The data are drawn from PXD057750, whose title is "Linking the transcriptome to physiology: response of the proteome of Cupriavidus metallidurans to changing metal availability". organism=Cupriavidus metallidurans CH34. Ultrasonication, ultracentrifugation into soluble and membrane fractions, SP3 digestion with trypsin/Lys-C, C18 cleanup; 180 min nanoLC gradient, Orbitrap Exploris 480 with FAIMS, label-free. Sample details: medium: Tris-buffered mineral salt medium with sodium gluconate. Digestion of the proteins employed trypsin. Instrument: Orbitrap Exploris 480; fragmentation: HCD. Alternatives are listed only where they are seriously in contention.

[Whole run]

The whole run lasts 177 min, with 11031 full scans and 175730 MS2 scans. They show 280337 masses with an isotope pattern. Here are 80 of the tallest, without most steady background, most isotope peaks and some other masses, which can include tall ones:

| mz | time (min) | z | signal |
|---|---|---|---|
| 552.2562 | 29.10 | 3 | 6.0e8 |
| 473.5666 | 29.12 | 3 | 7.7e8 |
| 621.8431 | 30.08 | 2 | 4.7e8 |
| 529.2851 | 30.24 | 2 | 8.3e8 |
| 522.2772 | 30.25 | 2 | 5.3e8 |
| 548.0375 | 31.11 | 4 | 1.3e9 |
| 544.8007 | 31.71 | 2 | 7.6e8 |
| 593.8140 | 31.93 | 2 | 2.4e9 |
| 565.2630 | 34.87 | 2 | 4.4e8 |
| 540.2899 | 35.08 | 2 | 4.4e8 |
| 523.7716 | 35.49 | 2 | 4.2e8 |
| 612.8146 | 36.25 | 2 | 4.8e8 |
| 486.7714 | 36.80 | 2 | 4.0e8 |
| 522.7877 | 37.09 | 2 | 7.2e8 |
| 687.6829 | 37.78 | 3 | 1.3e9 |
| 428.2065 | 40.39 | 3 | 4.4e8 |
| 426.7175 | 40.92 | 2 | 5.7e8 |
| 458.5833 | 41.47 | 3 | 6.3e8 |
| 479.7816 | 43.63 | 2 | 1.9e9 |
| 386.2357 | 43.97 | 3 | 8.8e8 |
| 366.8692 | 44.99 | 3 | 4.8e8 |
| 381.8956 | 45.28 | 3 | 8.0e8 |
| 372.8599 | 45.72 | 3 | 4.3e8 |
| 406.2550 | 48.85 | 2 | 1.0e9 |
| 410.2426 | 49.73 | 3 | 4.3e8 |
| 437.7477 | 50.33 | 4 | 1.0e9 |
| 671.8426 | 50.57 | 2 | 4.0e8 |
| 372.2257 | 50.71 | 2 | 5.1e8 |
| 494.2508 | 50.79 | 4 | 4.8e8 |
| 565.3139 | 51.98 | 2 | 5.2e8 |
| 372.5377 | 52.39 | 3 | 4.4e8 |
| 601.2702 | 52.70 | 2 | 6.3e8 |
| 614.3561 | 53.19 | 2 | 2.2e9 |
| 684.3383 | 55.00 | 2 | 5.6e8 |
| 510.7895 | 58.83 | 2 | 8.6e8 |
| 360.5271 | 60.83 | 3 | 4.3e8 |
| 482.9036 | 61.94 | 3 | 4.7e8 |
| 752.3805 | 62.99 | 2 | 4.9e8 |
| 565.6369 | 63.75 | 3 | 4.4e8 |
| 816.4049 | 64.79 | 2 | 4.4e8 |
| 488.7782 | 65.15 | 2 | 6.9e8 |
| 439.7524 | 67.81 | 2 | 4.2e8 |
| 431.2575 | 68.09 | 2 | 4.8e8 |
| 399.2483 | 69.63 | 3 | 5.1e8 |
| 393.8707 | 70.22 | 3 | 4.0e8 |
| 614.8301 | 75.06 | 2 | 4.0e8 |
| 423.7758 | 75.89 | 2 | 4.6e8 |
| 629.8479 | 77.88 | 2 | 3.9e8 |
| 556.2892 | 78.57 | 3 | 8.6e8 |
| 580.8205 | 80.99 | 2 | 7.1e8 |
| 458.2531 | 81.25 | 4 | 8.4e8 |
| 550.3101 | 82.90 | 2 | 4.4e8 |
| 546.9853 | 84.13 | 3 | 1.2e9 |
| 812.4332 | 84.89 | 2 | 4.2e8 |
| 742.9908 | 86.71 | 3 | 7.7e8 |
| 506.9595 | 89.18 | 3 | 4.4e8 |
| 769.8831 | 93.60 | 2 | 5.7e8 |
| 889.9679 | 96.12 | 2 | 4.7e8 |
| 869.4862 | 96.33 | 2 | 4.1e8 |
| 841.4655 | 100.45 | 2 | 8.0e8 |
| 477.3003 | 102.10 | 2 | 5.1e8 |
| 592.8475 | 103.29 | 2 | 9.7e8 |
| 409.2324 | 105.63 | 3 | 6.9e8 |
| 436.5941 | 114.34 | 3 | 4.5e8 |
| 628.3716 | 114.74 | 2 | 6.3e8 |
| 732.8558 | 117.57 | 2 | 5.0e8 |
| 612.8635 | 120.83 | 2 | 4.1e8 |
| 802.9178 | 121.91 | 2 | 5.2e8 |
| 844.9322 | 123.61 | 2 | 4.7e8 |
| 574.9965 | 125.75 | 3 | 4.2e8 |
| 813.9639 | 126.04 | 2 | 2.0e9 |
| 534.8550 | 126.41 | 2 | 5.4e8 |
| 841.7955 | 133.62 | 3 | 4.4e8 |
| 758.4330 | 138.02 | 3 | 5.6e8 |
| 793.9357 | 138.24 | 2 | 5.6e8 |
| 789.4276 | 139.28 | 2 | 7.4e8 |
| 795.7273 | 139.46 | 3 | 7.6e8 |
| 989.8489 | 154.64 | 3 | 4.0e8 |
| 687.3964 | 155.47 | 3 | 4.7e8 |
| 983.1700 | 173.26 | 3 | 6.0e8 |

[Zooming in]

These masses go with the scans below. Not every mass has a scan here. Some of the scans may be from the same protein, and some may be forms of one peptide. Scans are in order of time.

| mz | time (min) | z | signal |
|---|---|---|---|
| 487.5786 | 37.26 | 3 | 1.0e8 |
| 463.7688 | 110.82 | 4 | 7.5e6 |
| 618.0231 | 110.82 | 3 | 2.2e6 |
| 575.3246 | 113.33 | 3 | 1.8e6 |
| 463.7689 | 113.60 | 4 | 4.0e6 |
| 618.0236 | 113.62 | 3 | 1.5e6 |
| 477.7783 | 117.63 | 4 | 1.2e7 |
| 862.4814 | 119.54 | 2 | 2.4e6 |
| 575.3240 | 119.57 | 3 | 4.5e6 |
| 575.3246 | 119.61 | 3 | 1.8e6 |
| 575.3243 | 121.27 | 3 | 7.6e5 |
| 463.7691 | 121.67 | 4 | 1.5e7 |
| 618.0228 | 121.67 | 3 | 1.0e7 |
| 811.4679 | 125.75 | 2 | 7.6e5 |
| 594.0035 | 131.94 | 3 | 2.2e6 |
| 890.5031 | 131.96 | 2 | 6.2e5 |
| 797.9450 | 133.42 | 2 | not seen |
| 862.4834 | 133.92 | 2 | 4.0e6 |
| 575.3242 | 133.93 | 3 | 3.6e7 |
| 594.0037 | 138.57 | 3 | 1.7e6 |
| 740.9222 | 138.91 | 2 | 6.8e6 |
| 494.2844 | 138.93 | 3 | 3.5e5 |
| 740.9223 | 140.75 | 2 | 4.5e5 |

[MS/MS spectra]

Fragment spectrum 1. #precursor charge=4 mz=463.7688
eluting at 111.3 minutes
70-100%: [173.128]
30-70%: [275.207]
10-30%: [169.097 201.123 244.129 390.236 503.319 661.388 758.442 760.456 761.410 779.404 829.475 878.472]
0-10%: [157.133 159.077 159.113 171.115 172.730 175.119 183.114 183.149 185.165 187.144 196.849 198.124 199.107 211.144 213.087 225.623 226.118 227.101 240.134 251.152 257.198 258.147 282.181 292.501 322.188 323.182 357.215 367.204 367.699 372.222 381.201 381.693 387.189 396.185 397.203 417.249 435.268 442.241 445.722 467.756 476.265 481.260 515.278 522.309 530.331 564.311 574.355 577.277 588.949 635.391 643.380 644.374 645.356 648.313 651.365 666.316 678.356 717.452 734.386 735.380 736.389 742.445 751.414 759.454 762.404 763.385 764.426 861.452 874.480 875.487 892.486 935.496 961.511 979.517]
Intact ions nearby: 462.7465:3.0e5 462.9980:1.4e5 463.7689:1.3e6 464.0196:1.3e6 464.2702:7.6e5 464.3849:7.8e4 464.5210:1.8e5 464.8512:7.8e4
Marked peaks: 275.207 -> y2, 390.236 -> y3, 503.319 -> y4, 574.355 -> y5, 661.388 -> y6, 760.456 -> y7, 201.123 -> b2, 635.391 -> b6, 764.426 -> b7, 878.472 -> b8, 979.517 -> b9, 257.198 -> y2-H2O, 643.380 -> y6-H2O, 322.188 -> y6-H2O²⁺, 742.445 -> y7-H2O, 372.222 -> y7-NH3²⁺, 761.410 -> y14-NH3²⁺, 183.114 -> b2-H2O, 861.452 -> b8-NH3, 961.511 -> b9-H2O, 481.260 -> b9-H2O²⁺, 173.128 -> a2, 159.077 -> SA internal, 240.134 -> VSA-H2O internal, 244.129 -> N[+0.9840]K internal, 251.152 -> HL internal, 258.147 -> VSA internal, 357.215 -> LN[+0.9840]K internal, 387.189 -> SALN[+0.9840] internal, 435.268 -> LAHL internal
Peptide call: TVLAHLENTIVSALN[+0.9840]KK - 98%
Protein: Histone-like DNA-binding protein (Rmet_4742, Q1LE22)

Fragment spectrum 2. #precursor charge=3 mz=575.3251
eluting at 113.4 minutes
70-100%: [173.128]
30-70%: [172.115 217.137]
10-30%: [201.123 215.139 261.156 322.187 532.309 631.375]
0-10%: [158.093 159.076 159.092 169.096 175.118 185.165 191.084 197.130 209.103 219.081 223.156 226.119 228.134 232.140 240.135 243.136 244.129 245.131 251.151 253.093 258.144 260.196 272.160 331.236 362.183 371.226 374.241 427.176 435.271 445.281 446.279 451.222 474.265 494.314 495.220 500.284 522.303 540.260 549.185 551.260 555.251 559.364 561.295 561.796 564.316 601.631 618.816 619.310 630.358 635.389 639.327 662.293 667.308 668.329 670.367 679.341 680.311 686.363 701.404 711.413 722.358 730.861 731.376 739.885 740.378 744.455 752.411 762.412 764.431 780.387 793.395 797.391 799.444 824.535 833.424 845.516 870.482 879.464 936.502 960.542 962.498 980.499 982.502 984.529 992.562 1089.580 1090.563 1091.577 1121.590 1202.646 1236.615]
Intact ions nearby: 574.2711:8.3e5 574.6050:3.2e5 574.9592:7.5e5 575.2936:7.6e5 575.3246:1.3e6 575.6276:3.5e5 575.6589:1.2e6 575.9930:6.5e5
Compared with scan 1, the neutral mass is about 128.09 Da lighter. Recurring here: scan 1's b2, b6 and b7.
Marked peaks: 261.156 -> y2, 374.241 -> y3, 445.281 -> y4, 532.309 -> y5, 631.375 -> y6, 744.455 -> y7, 845.516 -> y8, 960.542 -> y9, 1089.580 -> y10, 1202.646 -> y11, 670.367 -> y12²⁺, 762.412 -> y14²⁺, 201.123 -> b2, 522.303 -> b5, 635.389 -> b6, 764.431 -> b7, 879.464 -> b8, 980.499 -> b9, 244.129 -> y2-NH3, 258.144 -> y5-NH3²⁺, 962.498 -> b9-H2O, 173.128 -> a2, 159.076 -> SA internal, 197.130 -> TI-H2O internal, 209.103 -> AH internal, 215.139 -> TI internal, 223.156 -> HL-CO internal, 228.134 -> LN internal, 243.136 -> LE internal, 251.151 -> HL internal, 272.160 -> SAL internal, 322.187 -> LAH internal, 371.226 -> IVSA internal, 435.271 -> LAHL internal, 495.220 -> HLEN[+0.9840] internal
Peptide call: TVLAHLEN[+0.9840]TIVSALNK - 99%
Protein: Histone-like DNA-binding protein (Rmet_4742, Q1LE22)

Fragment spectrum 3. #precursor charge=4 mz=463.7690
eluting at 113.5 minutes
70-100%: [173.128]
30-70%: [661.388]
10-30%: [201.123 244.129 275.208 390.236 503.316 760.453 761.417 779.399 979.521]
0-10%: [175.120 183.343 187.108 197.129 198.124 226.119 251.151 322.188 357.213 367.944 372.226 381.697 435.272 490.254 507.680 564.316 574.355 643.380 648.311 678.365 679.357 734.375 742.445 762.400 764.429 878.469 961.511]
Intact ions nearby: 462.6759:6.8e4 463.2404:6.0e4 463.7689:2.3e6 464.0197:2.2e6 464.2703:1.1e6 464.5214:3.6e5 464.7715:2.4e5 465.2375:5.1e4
Same precursor as scan 1, but 2 min later. Shared peaks include that scan's b8, b9, y2, y3, y4, y5, y6 and y7.
Marked peaks: 275.208 -> y2, 390.236 -> y3, 503.316 -> y4, 574.355 -> y5, 661.388 -> y6, 760.453 -> y7, 201.123 -> b2, 764.429 -> b7, 878.469 -> b8, 979.521 -> b9, 372.226 -> y3-H2O, 187.108 -> y3-NH3²⁺, 643.380 -> y6-H2O, 322.188 -> y6-H2O²⁺, 742.445 -> y7-H2O, 761.417 -> y14-NH3²⁺, 961.511 -> b9-H2O, 173.128 -> a2, 244.129 -> N[+0.9840]K internal, 251.151 -> HL internal, 357.213 -> LN[+0.9840]K internal, 435.272 -> LAHL internal
Peptide call: TVLAHLENTIVSALN[+0.9840]KK - 95%
Protein: Histone-like DNA-binding protein (Rmet_4742, Q1LE22)

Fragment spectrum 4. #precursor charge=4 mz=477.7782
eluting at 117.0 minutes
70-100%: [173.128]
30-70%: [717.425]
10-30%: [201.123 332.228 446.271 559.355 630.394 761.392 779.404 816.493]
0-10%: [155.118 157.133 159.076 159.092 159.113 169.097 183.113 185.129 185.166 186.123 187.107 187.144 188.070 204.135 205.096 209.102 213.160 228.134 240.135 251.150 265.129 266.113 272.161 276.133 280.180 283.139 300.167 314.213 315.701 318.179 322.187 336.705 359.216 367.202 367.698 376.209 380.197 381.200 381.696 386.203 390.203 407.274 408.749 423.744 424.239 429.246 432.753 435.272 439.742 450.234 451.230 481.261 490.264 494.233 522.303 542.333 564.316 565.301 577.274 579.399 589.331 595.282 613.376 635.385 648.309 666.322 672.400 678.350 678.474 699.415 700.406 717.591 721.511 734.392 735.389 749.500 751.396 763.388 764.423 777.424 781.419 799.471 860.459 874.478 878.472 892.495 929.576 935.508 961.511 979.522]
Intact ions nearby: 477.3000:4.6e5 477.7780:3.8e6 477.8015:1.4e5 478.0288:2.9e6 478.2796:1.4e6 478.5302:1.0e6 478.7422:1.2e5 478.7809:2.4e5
Against scan 3, the neutral mass is about 56.04 Da heavier. The peaks in common include that scan's b2, b7, b8 and b9. Shifted by that mass: scan 3's y3 to 446.271, y4 to 559.355, y5 to 630.394, y6 to 717.425, y7 to 816.493.
Marked peaks: 204.135 -> y1, 332.228 -> y2, 446.271 -> y3, 559.355 -> y4, 280.180 -> y4²⁺, 630.394 -> y5, 315.701 -> y5²⁺, 717.425 -> y6, 359.216 -> y6²⁺, 816.493 -> y7, 408.749 -> y7²⁺, 929.576 -> y8, 201.123 -> b2, 522.303 -> b5, 635.385 -> b6, 764.423 -> b7, 878.472 -> b8, 439.742 -> b8²⁺, 979.522 -> b9, 490.264 -> b9²⁺, 186.123 -> y1-H2O, 187.107 -> y1-NH3, 429.246 -> y3-NH3, 542.333 -> y4-NH3, 613.376 -> y5-NH3, 699.415 -> y6-H2O, 700.406 -> y6-NH3, 799.471 -> y7-NH3, 564.316 -> y10-NH3²⁺, 183.113 -> b2-H2O, 860.459 -> b8-H2O, 961.511 -> b9-H2O, 481.261 -> b9-H2O²⁺, 173.128 -> a2, 157.133 -> LA-CO internal, 159.076 -> SA internal, 185.129 -> LA internal, 185.166 -> VL-CO internal, 209.102 -> AH internal, 213.160 -> VL internal, 228.134 -> LN internal, 251.150 -> HL internal, 272.161 -> SAL internal, 322.187 -> LAH internal, 386.203 -> SALN internal, 435.272 -> LAHL internal, 451.230 -> AHLE internal, 494.233 -> HLEN internal
Peptide call: TVLAHLENTIVSALNKK[+57.0215] - 60%; else TVLAHLENTIVSALNK[+57.0215]K - 15%
Same sequence; the site is what is uncertain.
Protein: Histone-like DNA-binding protein (Rmet_4742, Q1LE22), if the peptide is right

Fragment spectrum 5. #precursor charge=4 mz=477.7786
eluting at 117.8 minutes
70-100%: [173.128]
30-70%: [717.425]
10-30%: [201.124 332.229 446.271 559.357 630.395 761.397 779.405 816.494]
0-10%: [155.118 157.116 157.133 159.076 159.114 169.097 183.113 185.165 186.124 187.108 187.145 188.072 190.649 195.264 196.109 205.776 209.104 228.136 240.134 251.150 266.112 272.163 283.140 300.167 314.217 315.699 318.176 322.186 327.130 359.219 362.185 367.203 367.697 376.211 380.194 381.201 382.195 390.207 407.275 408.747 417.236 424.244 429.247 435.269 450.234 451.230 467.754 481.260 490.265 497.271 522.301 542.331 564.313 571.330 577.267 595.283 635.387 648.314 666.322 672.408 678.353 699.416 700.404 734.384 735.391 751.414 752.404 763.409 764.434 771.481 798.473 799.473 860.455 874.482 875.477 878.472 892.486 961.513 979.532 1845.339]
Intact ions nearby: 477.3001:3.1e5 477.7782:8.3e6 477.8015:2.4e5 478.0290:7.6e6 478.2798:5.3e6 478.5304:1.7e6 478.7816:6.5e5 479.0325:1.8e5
Marked peaks: 332.229 -> y2, 446.271 -> y3, 559.357 -> y4, 630.395 -> y5, 315.699 -> y5²⁺, 717.425 -> y6, 359.219 -> y6²⁺, 816.494 -> y7, 408.747 -> y7²⁺, 201.124 -> b2, 522.301 -> b5, 635.387 -> b6, 764.434 -> b7, 878.472 -> b8, 979.532 -> b9, 490.265 -> b9²⁺, 186.124 -> y1-H2O, 187.108 -> y1-NH3, 314.217 -> y2-H2O, 429.247 -> y3-NH3, 542.331 -> y4-NH3, 699.416 -> y6-H2O, 700.404 -> y6-NH3, 799.473 -> y7-NH3, 183.113 -> b2-H2O, 860.455 -> b8-H2O, 961.513 -> b9-H2O, 481.260 -> b9-H2O²⁺, 173.128 -> a2, 159.076 -> SA internal, 209.104 -> AH internal, 228.136 -> LN internal, 251.150 -> HL internal, 272.163 -> SAL internal, 322.186 -> LAH internal, 362.185 -> HLE-H2O internal, 380.194 -> HLE internal, 435.269 -> LAHL internal, 451.230 -> AHLE internal
Peptide call: TVLAHLENTIVSALNKK[+57.0215] - 45%; else TVLAHLENTIVSALNK[+57.0215]K - 30%
Same sequence; the site is what is uncertain.
Protein: Histone-like DNA-binding protein (Rmet_4742, Q1LE22), if the peptide is right

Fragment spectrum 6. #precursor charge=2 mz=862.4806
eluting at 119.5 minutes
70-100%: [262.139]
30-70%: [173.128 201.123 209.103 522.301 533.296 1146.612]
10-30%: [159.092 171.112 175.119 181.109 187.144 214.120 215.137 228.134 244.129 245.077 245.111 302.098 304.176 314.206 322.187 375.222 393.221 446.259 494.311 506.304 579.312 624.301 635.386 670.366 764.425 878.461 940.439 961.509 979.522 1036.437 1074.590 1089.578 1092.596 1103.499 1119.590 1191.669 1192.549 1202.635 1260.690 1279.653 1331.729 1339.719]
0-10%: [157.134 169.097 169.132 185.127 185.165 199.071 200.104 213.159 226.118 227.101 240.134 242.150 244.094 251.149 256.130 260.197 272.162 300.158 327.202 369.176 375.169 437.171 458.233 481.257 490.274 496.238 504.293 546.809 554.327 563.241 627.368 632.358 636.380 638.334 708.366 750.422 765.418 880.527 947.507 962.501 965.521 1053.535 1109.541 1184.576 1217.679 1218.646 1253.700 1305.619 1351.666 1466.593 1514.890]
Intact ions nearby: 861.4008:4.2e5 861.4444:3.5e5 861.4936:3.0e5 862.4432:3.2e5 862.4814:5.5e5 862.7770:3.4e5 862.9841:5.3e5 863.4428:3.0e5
Same neutral mass as scan 2, at another charge, but 6 min later. A modification may sit on another residue here, which would move the fragments between the two sites. Recurring here: scan 2's b2, b5, b6, b7, y10 and y12²⁺.
Marked peaks: 262.139 -> y2, 375.222 -> y3, 446.259 -> y4, 533.296 -> y5, 632.358 -> y6, 1089.578 -> y10, 1339.719 -> y12, 670.366 -> y12²⁺, 201.123 -> b2, 314.206 -> b3, 522.301 -> b5, 635.386 -> b6, 764.425 -> b7, 878.461 -> b8, 979.522 -> b9, 1092.596 -> b10, 546.809 -> b10²⁺, 1191.669 -> b11, 244.129 -> y2-H2O, 245.111 -> y2-NH3, 504.293 -> b5-H2O, 961.509 -> b9-H2O, 962.501 -> b9-NH3, 481.257 -> b9-H2O²⁺, 1074.590 -> b10-H2O, 1260.690 -> b12-H2O, 1331.729 -> b13-H2O, 173.128 -> a2, 494.311 -> a5, 157.134 -> LA-CO internal, 181.109 -> AH-CO internal, 185.127 -> LA internal, 185.165 -> VL-CO internal, 187.144 -> TI-CO internal, 209.103 -> AH internal, 213.159 -> VL internal, 215.137 -> TI internal, 244.094 -> EN internal, 251.149 -> HL internal, 272.162 -> SAL internal, 322.187 -> LAH internal
Peptide call: TVLAHLENTIVSALN[+0.9840]K - 90%
Protein: Histone-like DNA-binding protein (Rmet_4742, Q1LE22)

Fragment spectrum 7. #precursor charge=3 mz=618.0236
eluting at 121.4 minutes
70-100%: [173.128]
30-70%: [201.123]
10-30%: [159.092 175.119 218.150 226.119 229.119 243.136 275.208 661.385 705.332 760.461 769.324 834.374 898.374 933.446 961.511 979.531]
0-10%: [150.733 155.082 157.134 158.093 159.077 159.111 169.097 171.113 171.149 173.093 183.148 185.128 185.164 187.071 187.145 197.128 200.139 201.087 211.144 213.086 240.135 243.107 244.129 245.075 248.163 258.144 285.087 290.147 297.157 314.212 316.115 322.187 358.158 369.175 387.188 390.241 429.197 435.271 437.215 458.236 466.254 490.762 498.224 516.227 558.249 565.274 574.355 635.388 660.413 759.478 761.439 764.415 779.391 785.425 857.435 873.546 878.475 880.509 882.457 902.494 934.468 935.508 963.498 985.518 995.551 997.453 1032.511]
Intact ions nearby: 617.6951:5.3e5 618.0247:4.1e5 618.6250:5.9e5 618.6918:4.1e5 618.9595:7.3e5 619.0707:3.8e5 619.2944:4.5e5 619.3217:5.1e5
The same neutral mass as scan 3, at another charge, but 8 min later. Recurring here: that scan's b2, b8, b9, y2, y3, y5, y6 and y7.
Marked peaks: 275.208 -> y2, 390.241 -> y3, 574.355 -> y5, 661.385 -> y6, 760.461 -> y7, 873.546 -> y8, 201.123 -> b2, 314.212 -> b3, 635.388 -> b6, 878.475 -> b8, 979.531 -> b9, 322.187 -> y6-H2O²⁺, 961.511 -> b9-H2O, 173.128 -> a2, 240.135 -> VSA-H2O internal, 258.144 -> VSA internal, 387.188 -> SALN[+0.9840] internal, 435.271 -> LAHL internal
Peptide call: TVLAHLENTIVSALN[+0.9840]KK - 95%
Protein: Histone-like DNA-binding protein (Rmet_4742, Q1LE22)

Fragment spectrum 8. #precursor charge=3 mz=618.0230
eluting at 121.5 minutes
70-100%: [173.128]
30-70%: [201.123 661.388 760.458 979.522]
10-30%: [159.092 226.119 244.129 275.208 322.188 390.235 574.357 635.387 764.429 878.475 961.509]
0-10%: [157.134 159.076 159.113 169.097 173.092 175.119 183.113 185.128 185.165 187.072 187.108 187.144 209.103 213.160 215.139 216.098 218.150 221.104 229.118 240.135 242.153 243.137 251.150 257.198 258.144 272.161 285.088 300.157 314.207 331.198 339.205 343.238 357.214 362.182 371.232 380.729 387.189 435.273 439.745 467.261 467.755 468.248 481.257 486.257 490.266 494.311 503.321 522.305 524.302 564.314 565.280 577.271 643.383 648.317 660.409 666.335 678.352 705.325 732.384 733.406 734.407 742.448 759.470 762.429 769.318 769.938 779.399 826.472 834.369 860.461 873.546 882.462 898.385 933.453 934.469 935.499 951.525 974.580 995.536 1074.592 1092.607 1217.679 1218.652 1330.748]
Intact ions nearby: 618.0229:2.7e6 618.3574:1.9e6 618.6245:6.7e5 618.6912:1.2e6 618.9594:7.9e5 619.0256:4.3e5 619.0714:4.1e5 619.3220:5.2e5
Same neutral mass as scan 3, at another charge, but 8 min later. Recurring here: that scan's b8, b9, y2, y3, y4, y5, y6 and y7.
Marked peaks: 275.208 -> y2, 390.235 -> y3, 503.321 -> y4, 574.357 -> y5, 661.388 -> y6, 331.198 -> y6²⁺, 760.458 -> y7, 380.729 -> y7²⁺, 873.546 -> y8, 974.580 -> y9, 1217.679 -> y11, 1330.748 -> y12, 734.407 -> y13²⁺, 769.938 -> y14²⁺, 826.472 -> y15²⁺, 201.123 -> b2, 314.207 -> b3, 522.305 -> b5, 635.387 -> b6, 764.429 -> b7, 878.475 -> b8, 439.745 -> b8²⁺, 979.522 -> b9, 490.266 -> b9²⁺, 1092.607 -> b10, 257.198 -> y2-H2O, 187.108 -> y3-NH3²⁺, 643.383 -> y6-H2O, 322.188 -> y6-H2O²⁺, 742.448 -> y7-H2O, 183.113 -> b2-H2O, 860.461 -> b8-H2O, 961.509 -> b9-H2O, 481.257 -> b9-H2O²⁺, 1074.592 -> b10-H2O, 173.128 -> a2, 494.311 -> a5, 951.525 -> a9, 157.134 -> LA-CO internal, 159.076 -> SA internal, 185.128 -> LA internal, 185.165 -> VL-CO internal, 187.144 -> TI-CO internal, 209.103 -> AH internal, 213.160 -> VL internal, 215.139 -> TI internal, 216.098 -> NT internal, 229.118 -> LN[+0.9840] internal, 240.135 -> VSA-H2O internal, 244.129 -> N[+0.9840]K internal, 251.150 -> HL internal, 258.144 -> VSA internal, 272.161 -> SAL internal, 300.157 -> ALN[+0.9840] internal, 357.214 -> LN[+0.9840]K internal, 371.232 -> IVSA internal, 387.189 -> SALN[+0.9840] internal, 435.273 -> LAHL internal
Peptide call: TVLAHLENTIVSALN[+0.9840]KK - 98%
Protein: Histone-like DNA-binding protein (Rmet_4742, Q1LE22)

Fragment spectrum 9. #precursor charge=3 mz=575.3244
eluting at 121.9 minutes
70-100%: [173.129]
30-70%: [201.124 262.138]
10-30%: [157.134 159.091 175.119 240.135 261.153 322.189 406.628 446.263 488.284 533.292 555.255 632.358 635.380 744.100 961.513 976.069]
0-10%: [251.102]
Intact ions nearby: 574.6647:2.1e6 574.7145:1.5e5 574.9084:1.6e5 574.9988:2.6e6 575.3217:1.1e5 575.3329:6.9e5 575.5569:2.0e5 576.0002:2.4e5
The same neutral mass as scan 6, at another charge, but 2 min later. The peaks in common include that scan's b2, b6, y2, y4, y5 and y6.
Marked peaks: 262.138 -> y2, 446.263 -> y4, 533.292 -> y5, 632.358 -> y6, 201.124 -> b2, 635.380 -> b6, 961.513 -> b9-H2O, 173.129 -> a2, 322.189 -> LAH internal
Peptide call: TVLAHLENTIVSALN[+0.9840]K - 85%
Protein: Histone-like DNA-binding protein (Rmet_4742, Q1LE22)

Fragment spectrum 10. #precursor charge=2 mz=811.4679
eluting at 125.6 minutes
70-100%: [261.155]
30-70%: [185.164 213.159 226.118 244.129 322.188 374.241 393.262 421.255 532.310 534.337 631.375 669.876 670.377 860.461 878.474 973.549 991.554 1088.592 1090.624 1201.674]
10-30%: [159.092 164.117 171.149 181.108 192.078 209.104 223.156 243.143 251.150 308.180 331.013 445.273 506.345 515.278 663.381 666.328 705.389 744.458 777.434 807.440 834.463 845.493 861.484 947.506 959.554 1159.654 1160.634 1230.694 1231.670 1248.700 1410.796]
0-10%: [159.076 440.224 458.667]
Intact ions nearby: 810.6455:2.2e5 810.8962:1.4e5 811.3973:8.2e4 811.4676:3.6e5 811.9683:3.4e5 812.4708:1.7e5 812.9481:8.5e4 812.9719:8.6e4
Compared with scan 2, this peptide measures about 102.03 Da lighter. The peaks in common include that scan's y2, y3, y4, y5, y6 and y7. Moved by the same mass: that scan's b8 to 777.434 (b7 here), b9 to 878.474 (b8 here).
Marked peaks: 261.155 -> y2, 374.241 -> y3, 445.273 -> y4, 532.310 -> y5, 631.375 -> y6, 744.458 -> y7, 959.554 -> y9, 1088.592 -> y10, 1201.674 -> y11, 669.876 -> y12²⁺, 705.389 -> y13²⁺, 213.159 -> b2, 421.255 -> b4, 534.337 -> b5, 663.381 -> b6, 777.434 -> b7, 878.474 -> b8, 991.554 -> b9, 1090.624 -> b10, 1248.700 -> b12, 243.143 -> y2-H2O, 244.129 -> y2-NH3, 515.278 -> y5-NH3, 860.461 -> b8-H2O, 973.549 -> b9-H2O, 1159.654 -> b11-H2O, 1160.634 -> b11-NH3, 1230.694 -> b12-H2O, 1231.670 -> b12-NH3, 185.164 -> a2, 393.262 -> a4, 506.345 -> a5, 159.076 -> SA internal, 181.108 -> AH-CO internal, 209.104 -> AH internal, 223.156 -> HL-CO internal, 251.150 -> HL internal, 322.188 -> LAH internal, 670.377 -> y12²⁺+i
Peptide call: VLAHLENTIVSALNK - 99%
Protein: Histone-like DNA-binding protein (Rmet_4742, Q1LE22)

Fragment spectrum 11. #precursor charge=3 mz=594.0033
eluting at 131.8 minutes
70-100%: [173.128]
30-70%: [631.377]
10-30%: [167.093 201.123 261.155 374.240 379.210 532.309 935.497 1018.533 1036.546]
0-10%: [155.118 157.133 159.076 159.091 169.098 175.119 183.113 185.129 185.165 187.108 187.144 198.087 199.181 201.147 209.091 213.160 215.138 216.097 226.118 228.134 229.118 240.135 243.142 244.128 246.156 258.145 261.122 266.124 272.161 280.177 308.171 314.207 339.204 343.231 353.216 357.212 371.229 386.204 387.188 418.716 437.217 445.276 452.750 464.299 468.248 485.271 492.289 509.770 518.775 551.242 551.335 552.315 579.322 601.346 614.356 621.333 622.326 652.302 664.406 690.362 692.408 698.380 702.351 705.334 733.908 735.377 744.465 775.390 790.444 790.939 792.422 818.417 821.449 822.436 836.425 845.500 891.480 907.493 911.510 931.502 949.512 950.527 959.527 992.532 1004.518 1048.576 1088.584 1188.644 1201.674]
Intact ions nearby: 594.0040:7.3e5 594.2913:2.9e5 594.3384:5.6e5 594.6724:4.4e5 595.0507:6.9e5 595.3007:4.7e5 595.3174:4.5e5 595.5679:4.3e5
Compared with scan 2, the neutral mass is about 56.03 Da heavier. Shared peaks include that scan's b2, y2, y3, y4, y5, y6, y7 and y8. Moved by the same mass, divided by the ion's charge: that scan's b8 to 935.497, b9 to 1036.546, y12²⁺ to 698.380, y14²⁺ to 790.444.
Marked peaks: 261.155 -> y2, 374.240 -> y3, 445.276 -> y4, 532.309 -> y5, 631.377 -> y6, 744.465 -> y7, 845.500 -> y8, 1088.584 -> y10, 1201.674 -> y11, 601.346 -> y11²⁺, 698.380 -> y12²⁺, 733.908 -> y13²⁺, 790.444 -> y14²⁺, 201.123 -> b2, 314.207 -> b3, 579.322 -> b5, 692.408 -> b6, 821.449 -> b7, 935.497 -> b8, 468.248 -> b8²⁺, 1036.546 -> b9, 518.775 -> b9²⁺, 244.128 -> y2-NH3, 357.212 -> y3-NH3, 258.145 -> y5-NH3²⁺, 614.356 -> y6-NH3, 183.113 -> b2-H2O, 1018.533 -> b9-H2O, 509.770 -> b9-H2O²⁺, 173.128 -> a2, 907.493 -> a8, 157.133 -> LA-CO internal, 159.076 -> SA internal, 169.098 -> VS-H2O internal, 185.129 -> LA internal, 185.165 -> VL-CO internal, 187.108 -> VS internal, 187.144 -> TI-CO internal, 198.087 -> NT-H2O internal, 213.160 -> VL internal, 215.138 -> TI internal, 216.097 -> NT internal, 228.134 -> LN internal, 266.124 -> AH[+57.0215] internal, 272.161 -> SAL internal, 280.177 -> H[+57.0215]L-CO internal, 308.171 -> H[+57.0215]L internal, 371.229 -> IVSA internal, 379.210 -> LAH[+57.0215] internal, 386.204 -> SALN internal, 492.289 -> LAH[+57.0215]L internal, 790.939 -> y14²⁺+i
Peptide call: TVLAH[+57.0215]LENTIVSALNK - 90%
Protein: Histone-like DNA-binding protein (Rmet_4742, Q1LE22)

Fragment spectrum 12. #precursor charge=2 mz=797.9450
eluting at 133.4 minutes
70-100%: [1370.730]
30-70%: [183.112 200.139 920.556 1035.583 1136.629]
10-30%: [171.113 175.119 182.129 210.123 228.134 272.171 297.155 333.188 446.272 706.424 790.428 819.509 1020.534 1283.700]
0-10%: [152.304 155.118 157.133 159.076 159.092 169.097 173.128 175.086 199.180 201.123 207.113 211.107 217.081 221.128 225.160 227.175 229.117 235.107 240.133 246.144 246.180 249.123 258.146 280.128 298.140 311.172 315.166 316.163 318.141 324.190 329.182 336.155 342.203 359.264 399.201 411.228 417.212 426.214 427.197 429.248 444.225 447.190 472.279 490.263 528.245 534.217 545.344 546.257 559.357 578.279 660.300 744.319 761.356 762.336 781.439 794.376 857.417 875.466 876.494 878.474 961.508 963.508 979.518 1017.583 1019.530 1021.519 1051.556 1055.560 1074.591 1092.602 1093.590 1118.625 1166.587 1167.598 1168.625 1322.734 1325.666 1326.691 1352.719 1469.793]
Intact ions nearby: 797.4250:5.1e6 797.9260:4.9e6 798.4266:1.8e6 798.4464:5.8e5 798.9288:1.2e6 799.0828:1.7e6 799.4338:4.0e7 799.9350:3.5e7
Relative to scan 6, this peptide measures about 129.07 Da lighter. The peaks in common include scan 6's b2, b8, b9 and b10. Moved by the same mass: scan 6's y3 to 246.144 (y2 here).
Marked peaks: 246.144 -> y2, 201.123 -> b2, 878.474 -> b8, 979.518 -> b9, 490.263 -> b9²⁺, 1092.602 -> b10, 228.134 -> y2-H2O, 229.117 -> y2-NH3, 1055.560 -> y10-H2O, 183.112 -> b2-H2O, 961.508 -> b9-H2O, 1074.591 -> b10-H2O, 173.128 -> a2
Peptide call: TVLAHLENTIVSALN - 60%
Protein: Histone-like DNA-binding protein (Rmet_4742, Q1LE22), if the peptide is right

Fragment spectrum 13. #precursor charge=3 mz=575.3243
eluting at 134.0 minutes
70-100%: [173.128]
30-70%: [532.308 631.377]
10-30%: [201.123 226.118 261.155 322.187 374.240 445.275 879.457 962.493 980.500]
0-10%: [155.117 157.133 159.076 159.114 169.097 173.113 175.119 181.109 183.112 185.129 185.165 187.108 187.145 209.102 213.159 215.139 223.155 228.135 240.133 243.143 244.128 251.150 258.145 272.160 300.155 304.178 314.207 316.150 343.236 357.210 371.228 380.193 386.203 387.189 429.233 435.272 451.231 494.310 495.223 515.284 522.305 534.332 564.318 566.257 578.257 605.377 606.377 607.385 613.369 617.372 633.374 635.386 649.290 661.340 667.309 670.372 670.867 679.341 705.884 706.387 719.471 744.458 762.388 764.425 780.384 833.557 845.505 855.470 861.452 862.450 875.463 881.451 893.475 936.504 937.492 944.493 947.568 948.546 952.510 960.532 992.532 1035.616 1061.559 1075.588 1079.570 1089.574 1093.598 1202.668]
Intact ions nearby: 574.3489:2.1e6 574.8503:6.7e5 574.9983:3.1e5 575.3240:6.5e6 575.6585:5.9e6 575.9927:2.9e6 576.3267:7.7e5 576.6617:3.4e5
Same precursor as scan 2, but 21 min later. The peaks in common include that scan's y5, y6, y7, y8, y9, y10, y11 and y12²⁺.
Marked peaks: 261.155 -> y2, 374.240 -> y3, 445.275 -> y4, 532.308 -> y5, 631.377 -> y6, 744.458 -> y7, 845.505 -> y8, 960.532 -> y9, 1089.574 -> y10, 1202.668 -> y11, 670.372 -> y12²⁺, 705.884 -> y13²⁺, 201.123 -> b2, 314.207 -> b3, 522.305 -> b5, 635.386 -> b6, 764.425 -> b7, 879.457 -> b8, 980.500 -> b9, 1093.598 -> b10, 243.143 -> y2-H2O, 244.128 -> y2-NH3, 357.210 -> y3-NH3, 515.284 -> y5-NH3, 258.145 -> y5-NH3²⁺, 613.369 -> y6-H2O, 183.112 -> b2-H2O, 617.372 -> b6-H2O, 861.452 -> b8-H2O, 962.493 -> b9-H2O, 1075.588 -> b10-H2O, 173.128 -> a2, 494.310 -> a5, 952.510 -> a9, 157.133 -> LA-CO internal, 159.076 -> SA internal, 159.114 -> VS-CO internal, 169.097 -> VS-H2O internal, 181.109 -> AH-CO internal, 185.129 -> LA internal, 185.165 -> VL-CO internal, 187.108 -> VS internal, 187.145 -> TI-CO internal, 209.102 -> AH internal, 213.159 -> VL internal, 215.139 -> TI internal, 223.155 -> HL-CO internal, 228.135 -> LN internal, 251.150 -> HL internal, 272.160 -> SAL internal, 322.187 -> LAH internal, 371.228 -> IVSA internal, 380.193 -> HLE internal, 386.203 -> SALN internal, 429.233 -> N[+0.9840]TIV internal, 435.272 -> LAHL internal, 451.231 -> AHLE internal, 706.387 -> y13²⁺+i, 862.450 -> b8-H2O+i
Peptide call: TVLAHLEN[+0.9840]TIVSALNK - 99%
Protein: Histone-like DNA-binding protein (Rmet_4742, Q1LE22)

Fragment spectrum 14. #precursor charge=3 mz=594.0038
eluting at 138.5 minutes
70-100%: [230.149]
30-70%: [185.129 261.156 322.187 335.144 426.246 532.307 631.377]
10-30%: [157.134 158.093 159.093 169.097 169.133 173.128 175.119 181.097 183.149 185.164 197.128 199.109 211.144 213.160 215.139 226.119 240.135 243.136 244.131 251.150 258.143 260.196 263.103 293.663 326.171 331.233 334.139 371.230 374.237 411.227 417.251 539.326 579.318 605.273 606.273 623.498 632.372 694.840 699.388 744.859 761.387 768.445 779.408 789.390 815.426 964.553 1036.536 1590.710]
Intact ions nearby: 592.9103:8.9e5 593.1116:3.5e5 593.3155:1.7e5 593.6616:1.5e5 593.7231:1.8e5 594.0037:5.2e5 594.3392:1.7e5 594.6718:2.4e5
Same precursor as scan 11, but 7 min later. A modification may sit on another residue here, which would move the fragments between the two sites. Shared peaks include that scan's b5, b9, y2, y3, y5 and y6.
Marked peaks: 261.156 -> y2, 374.237 -> y3, 532.307 -> y5, 631.377 -> y6, 258.143 -> b2, 371.230 -> b3, 579.318 -> b5, 411.227 -> b7²⁺, 1036.536 -> b9, 244.131 -> y2-NH3, 240.135 -> b2-H2O, 230.149 -> a2, 322.187 -> LAH internal
Peptide call: [+57.0215]-TVLAHLENTIVSALNK - 75%
Protein: Histone-like DNA-binding protein (Rmet_4742, Q1LE22), if the peptide is right

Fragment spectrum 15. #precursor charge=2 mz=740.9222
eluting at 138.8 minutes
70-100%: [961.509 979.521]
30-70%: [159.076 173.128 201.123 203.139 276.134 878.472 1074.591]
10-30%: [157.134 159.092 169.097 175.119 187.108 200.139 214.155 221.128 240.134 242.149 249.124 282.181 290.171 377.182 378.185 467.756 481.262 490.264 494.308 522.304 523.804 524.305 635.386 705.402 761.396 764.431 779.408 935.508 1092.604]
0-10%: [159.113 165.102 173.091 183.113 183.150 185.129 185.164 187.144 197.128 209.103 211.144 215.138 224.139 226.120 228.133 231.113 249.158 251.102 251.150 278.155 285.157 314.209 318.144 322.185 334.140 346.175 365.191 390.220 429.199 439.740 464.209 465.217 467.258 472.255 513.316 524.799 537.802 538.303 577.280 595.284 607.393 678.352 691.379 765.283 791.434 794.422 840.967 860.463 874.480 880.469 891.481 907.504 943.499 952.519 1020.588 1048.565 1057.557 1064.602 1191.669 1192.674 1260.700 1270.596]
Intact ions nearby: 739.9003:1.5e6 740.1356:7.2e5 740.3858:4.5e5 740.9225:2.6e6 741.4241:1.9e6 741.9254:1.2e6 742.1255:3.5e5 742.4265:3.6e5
Compared with scan 6, the neutral mass is about 243.12 Da lighter. Recurring here: that scan's b3, b5, b6, b7, b8, b9, b10 and b11. Shifted by that mass: that scan's y4 to 203.139 (y2 here), y5 to 290.171 (y3 here).
Marked peaks: 203.139 -> y2, 290.171 -> y3, 201.123 -> b2, 314.209 -> b3, 522.304 -> b5, 635.386 -> b6, 764.431 -> b7, 878.472 -> b8, 439.740 -> b8²⁺, 979.521 -> b9, 490.264 -> b9²⁺, 1092.604 -> b10, 1191.669 -> b11, 185.129 -> y2-H2O, 183.113 -> b2-H2O, 860.463 -> b8-H2O, 961.509 -> b9-H2O, 481.262 -> b9-H2O²⁺, 1074.591 -> b10-H2O, 537.802 -> b10-H2O²⁺, 1260.700 -> b12-H2O, 173.128 -> a2, 494.308 -> a5, 607.393 -> a6, 1064.602 -> a10, 159.076 -> SA internal, 159.113 -> VS-CO internal, 169.097 -> VS-H2O internal, 187.108 -> VS internal, 187.144 -> TI-CO internal, 197.128 -> TI-H2O internal, 209.103 -> AH internal, 215.138 -> TI internal, 251.150 -> HL internal, 322.185 -> LAH internal, 538.303 -> b10-H2O²⁺+i, 1192.674 -> b11+i
Peptide call: TVLAHLENTIVSAL - 90%; else TVLAHLENTIVSAI - 5%
The I/L forms fit the peaks equally well.
Protein: Histone-like DNA-binding protein (Rmet_4742, Q1LE22)

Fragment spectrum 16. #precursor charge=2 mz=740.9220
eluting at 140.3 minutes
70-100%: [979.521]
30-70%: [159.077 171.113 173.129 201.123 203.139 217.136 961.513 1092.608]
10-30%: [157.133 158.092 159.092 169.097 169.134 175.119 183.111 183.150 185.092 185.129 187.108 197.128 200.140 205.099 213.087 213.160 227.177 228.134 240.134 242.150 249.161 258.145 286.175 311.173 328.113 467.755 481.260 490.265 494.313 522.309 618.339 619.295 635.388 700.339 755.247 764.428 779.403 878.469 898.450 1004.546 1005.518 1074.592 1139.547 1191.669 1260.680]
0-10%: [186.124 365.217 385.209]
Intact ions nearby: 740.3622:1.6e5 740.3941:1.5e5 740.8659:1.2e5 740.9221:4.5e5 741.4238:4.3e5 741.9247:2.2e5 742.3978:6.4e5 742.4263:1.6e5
Same precursor as scan 15, but 2 min later. Recurring here: scan 15's b6, b7, b8, b9, b9²⁺, b10, b11 and y2.
Marked peaks: 203.139 -> y2, 201.123 -> b2, 522.309 -> b5, 635.388 -> b6, 764.428 -> b7, 878.469 -> b8, 979.521 -> b9, 490.265 -> b9²⁺, 1092.608 -> b10, 1191.669 -> b11, 185.129 -> y2-H2O, 183.111 -> b2-H2O, 961.513 -> b9-H2O, 481.260 -> b9-H2O²⁺, 1074.592 -> b10-H2O, 173.129 -> a2, 494.313 -> a5, 159.077 -> SA internal, 169.097 -> VS-H2O internal, 187.108 -> VS internal, 213.160 -> VL internal, 240.134 -> VSA-H2O internal, 258.145 -> VSA internal
Peptide call: TVLAHLENTIVSAL - 90%; else TVLAHLENTIVSAI - 5%
The I/L forms fit the peaks equally well.
Protein: Histone-like DNA-binding protein (Rmet_4742, Q1LE22)

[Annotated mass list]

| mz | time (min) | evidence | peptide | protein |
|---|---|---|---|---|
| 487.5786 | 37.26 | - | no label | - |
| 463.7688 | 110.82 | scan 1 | TVLAHLENTIVSALN[+0.9840]KK | Histone-like DNA-binding protein (Q1LE22) |
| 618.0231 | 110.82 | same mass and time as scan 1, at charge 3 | TVLAHLENTIVSALN[+0.9840]KK | Histone-like DNA-binding protein (Q1LE22) |
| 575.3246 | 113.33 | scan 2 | TVLAHLEN[+0.9840]TIVSALNK | Histone-like DNA-binding protein (Q1LE22) |
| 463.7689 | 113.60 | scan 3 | TVLAHLENTIVSALN[+0.9840]KK | Histone-like DNA-binding protein (Q1LE22) |
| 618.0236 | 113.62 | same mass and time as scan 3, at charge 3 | TVLAHLENTIVSALN[+0.9840]KK | Histone-like DNA-binding protein (Q1LE22) |
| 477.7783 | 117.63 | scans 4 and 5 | TVLAHLENTIVSALNKK[+57.0215] (uncertain) | Histone-like DNA-binding protein (Q1LE22), if the peptide is right |
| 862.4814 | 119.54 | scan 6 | TVLAHLENTIVSALN[+0.9840]K | Histone-like DNA-binding protein (Q1LE22) |
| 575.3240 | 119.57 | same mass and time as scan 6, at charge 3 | TVLAHLENTIVSALN[+0.9840]K | Histone-like DNA-binding protein (Q1LE22) |
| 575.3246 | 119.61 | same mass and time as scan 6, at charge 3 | TVLAHLENTIVSALN[+0.9840]K | Histone-like DNA-binding protein (Q1LE22) |
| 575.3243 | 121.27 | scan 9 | TVLAHLENTIVSALN[+0.9840]K | Histone-like DNA-binding protein (Q1LE22) |
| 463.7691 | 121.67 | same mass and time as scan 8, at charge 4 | TVLAHLENTIVSALN[+0.9840]KK | Histone-like DNA-binding protein (Q1LE22) |
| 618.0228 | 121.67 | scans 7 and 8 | TVLAHLENTIVSALN[+0.9840]KK | Histone-like DNA-binding protein (Q1LE22) |
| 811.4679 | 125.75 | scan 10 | VLAHLENTIVSALNK | Histone-like DNA-binding protein (Q1LE22) |
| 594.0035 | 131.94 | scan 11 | TVLAH[+57.0215]LENTIVSALNK | Histone-like DNA-binding protein (Q1LE22) |
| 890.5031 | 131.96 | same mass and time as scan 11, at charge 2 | TVLAH[+57.0215]LENTIVSALNK | Histone-like DNA-binding protein (Q1LE22) |
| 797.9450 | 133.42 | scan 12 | TVLAHLENTIVSALN (uncertain) | Histone-like DNA-binding protein (Q1LE22), if the peptide is right |
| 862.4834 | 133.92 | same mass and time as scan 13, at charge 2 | TVLAHLEN[+0.9840]TIVSALNK | Histone-like DNA-binding protein (Q1LE22) |
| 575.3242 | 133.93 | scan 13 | TVLAHLEN[+0.9840]TIVSALNK | Histone-like DNA-binding protein (Q1LE22) |
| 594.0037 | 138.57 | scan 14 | [+57.0215]-TVLAHLENTIVSALNK (uncertain) | Histone-like DNA-binding protein (Q1LE22), if the peptide is right |
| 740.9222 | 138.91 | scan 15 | TVLAHLENTIVSAL | Histone-like DNA-binding protein (Q1LE22) |
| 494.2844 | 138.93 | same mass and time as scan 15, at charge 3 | TVLAHLENTIVSAL | Histone-like DNA-binding protein (Q1LE22) |
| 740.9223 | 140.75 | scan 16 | TVLAHLENTIVSAL | Histone-like DNA-binding protein (Q1LE22) |

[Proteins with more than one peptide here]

- Scans 1, 2, 3, 6, 7, 8, 9, 10, 11, 13, 15 and 16: 4 peptides of Histone-like DNA-binding protein (Rmet_4742, Q1LE22). These scans cover residues 155-171 of its 230 residues. Scans 4, 5, 12 and 14 may belong here too.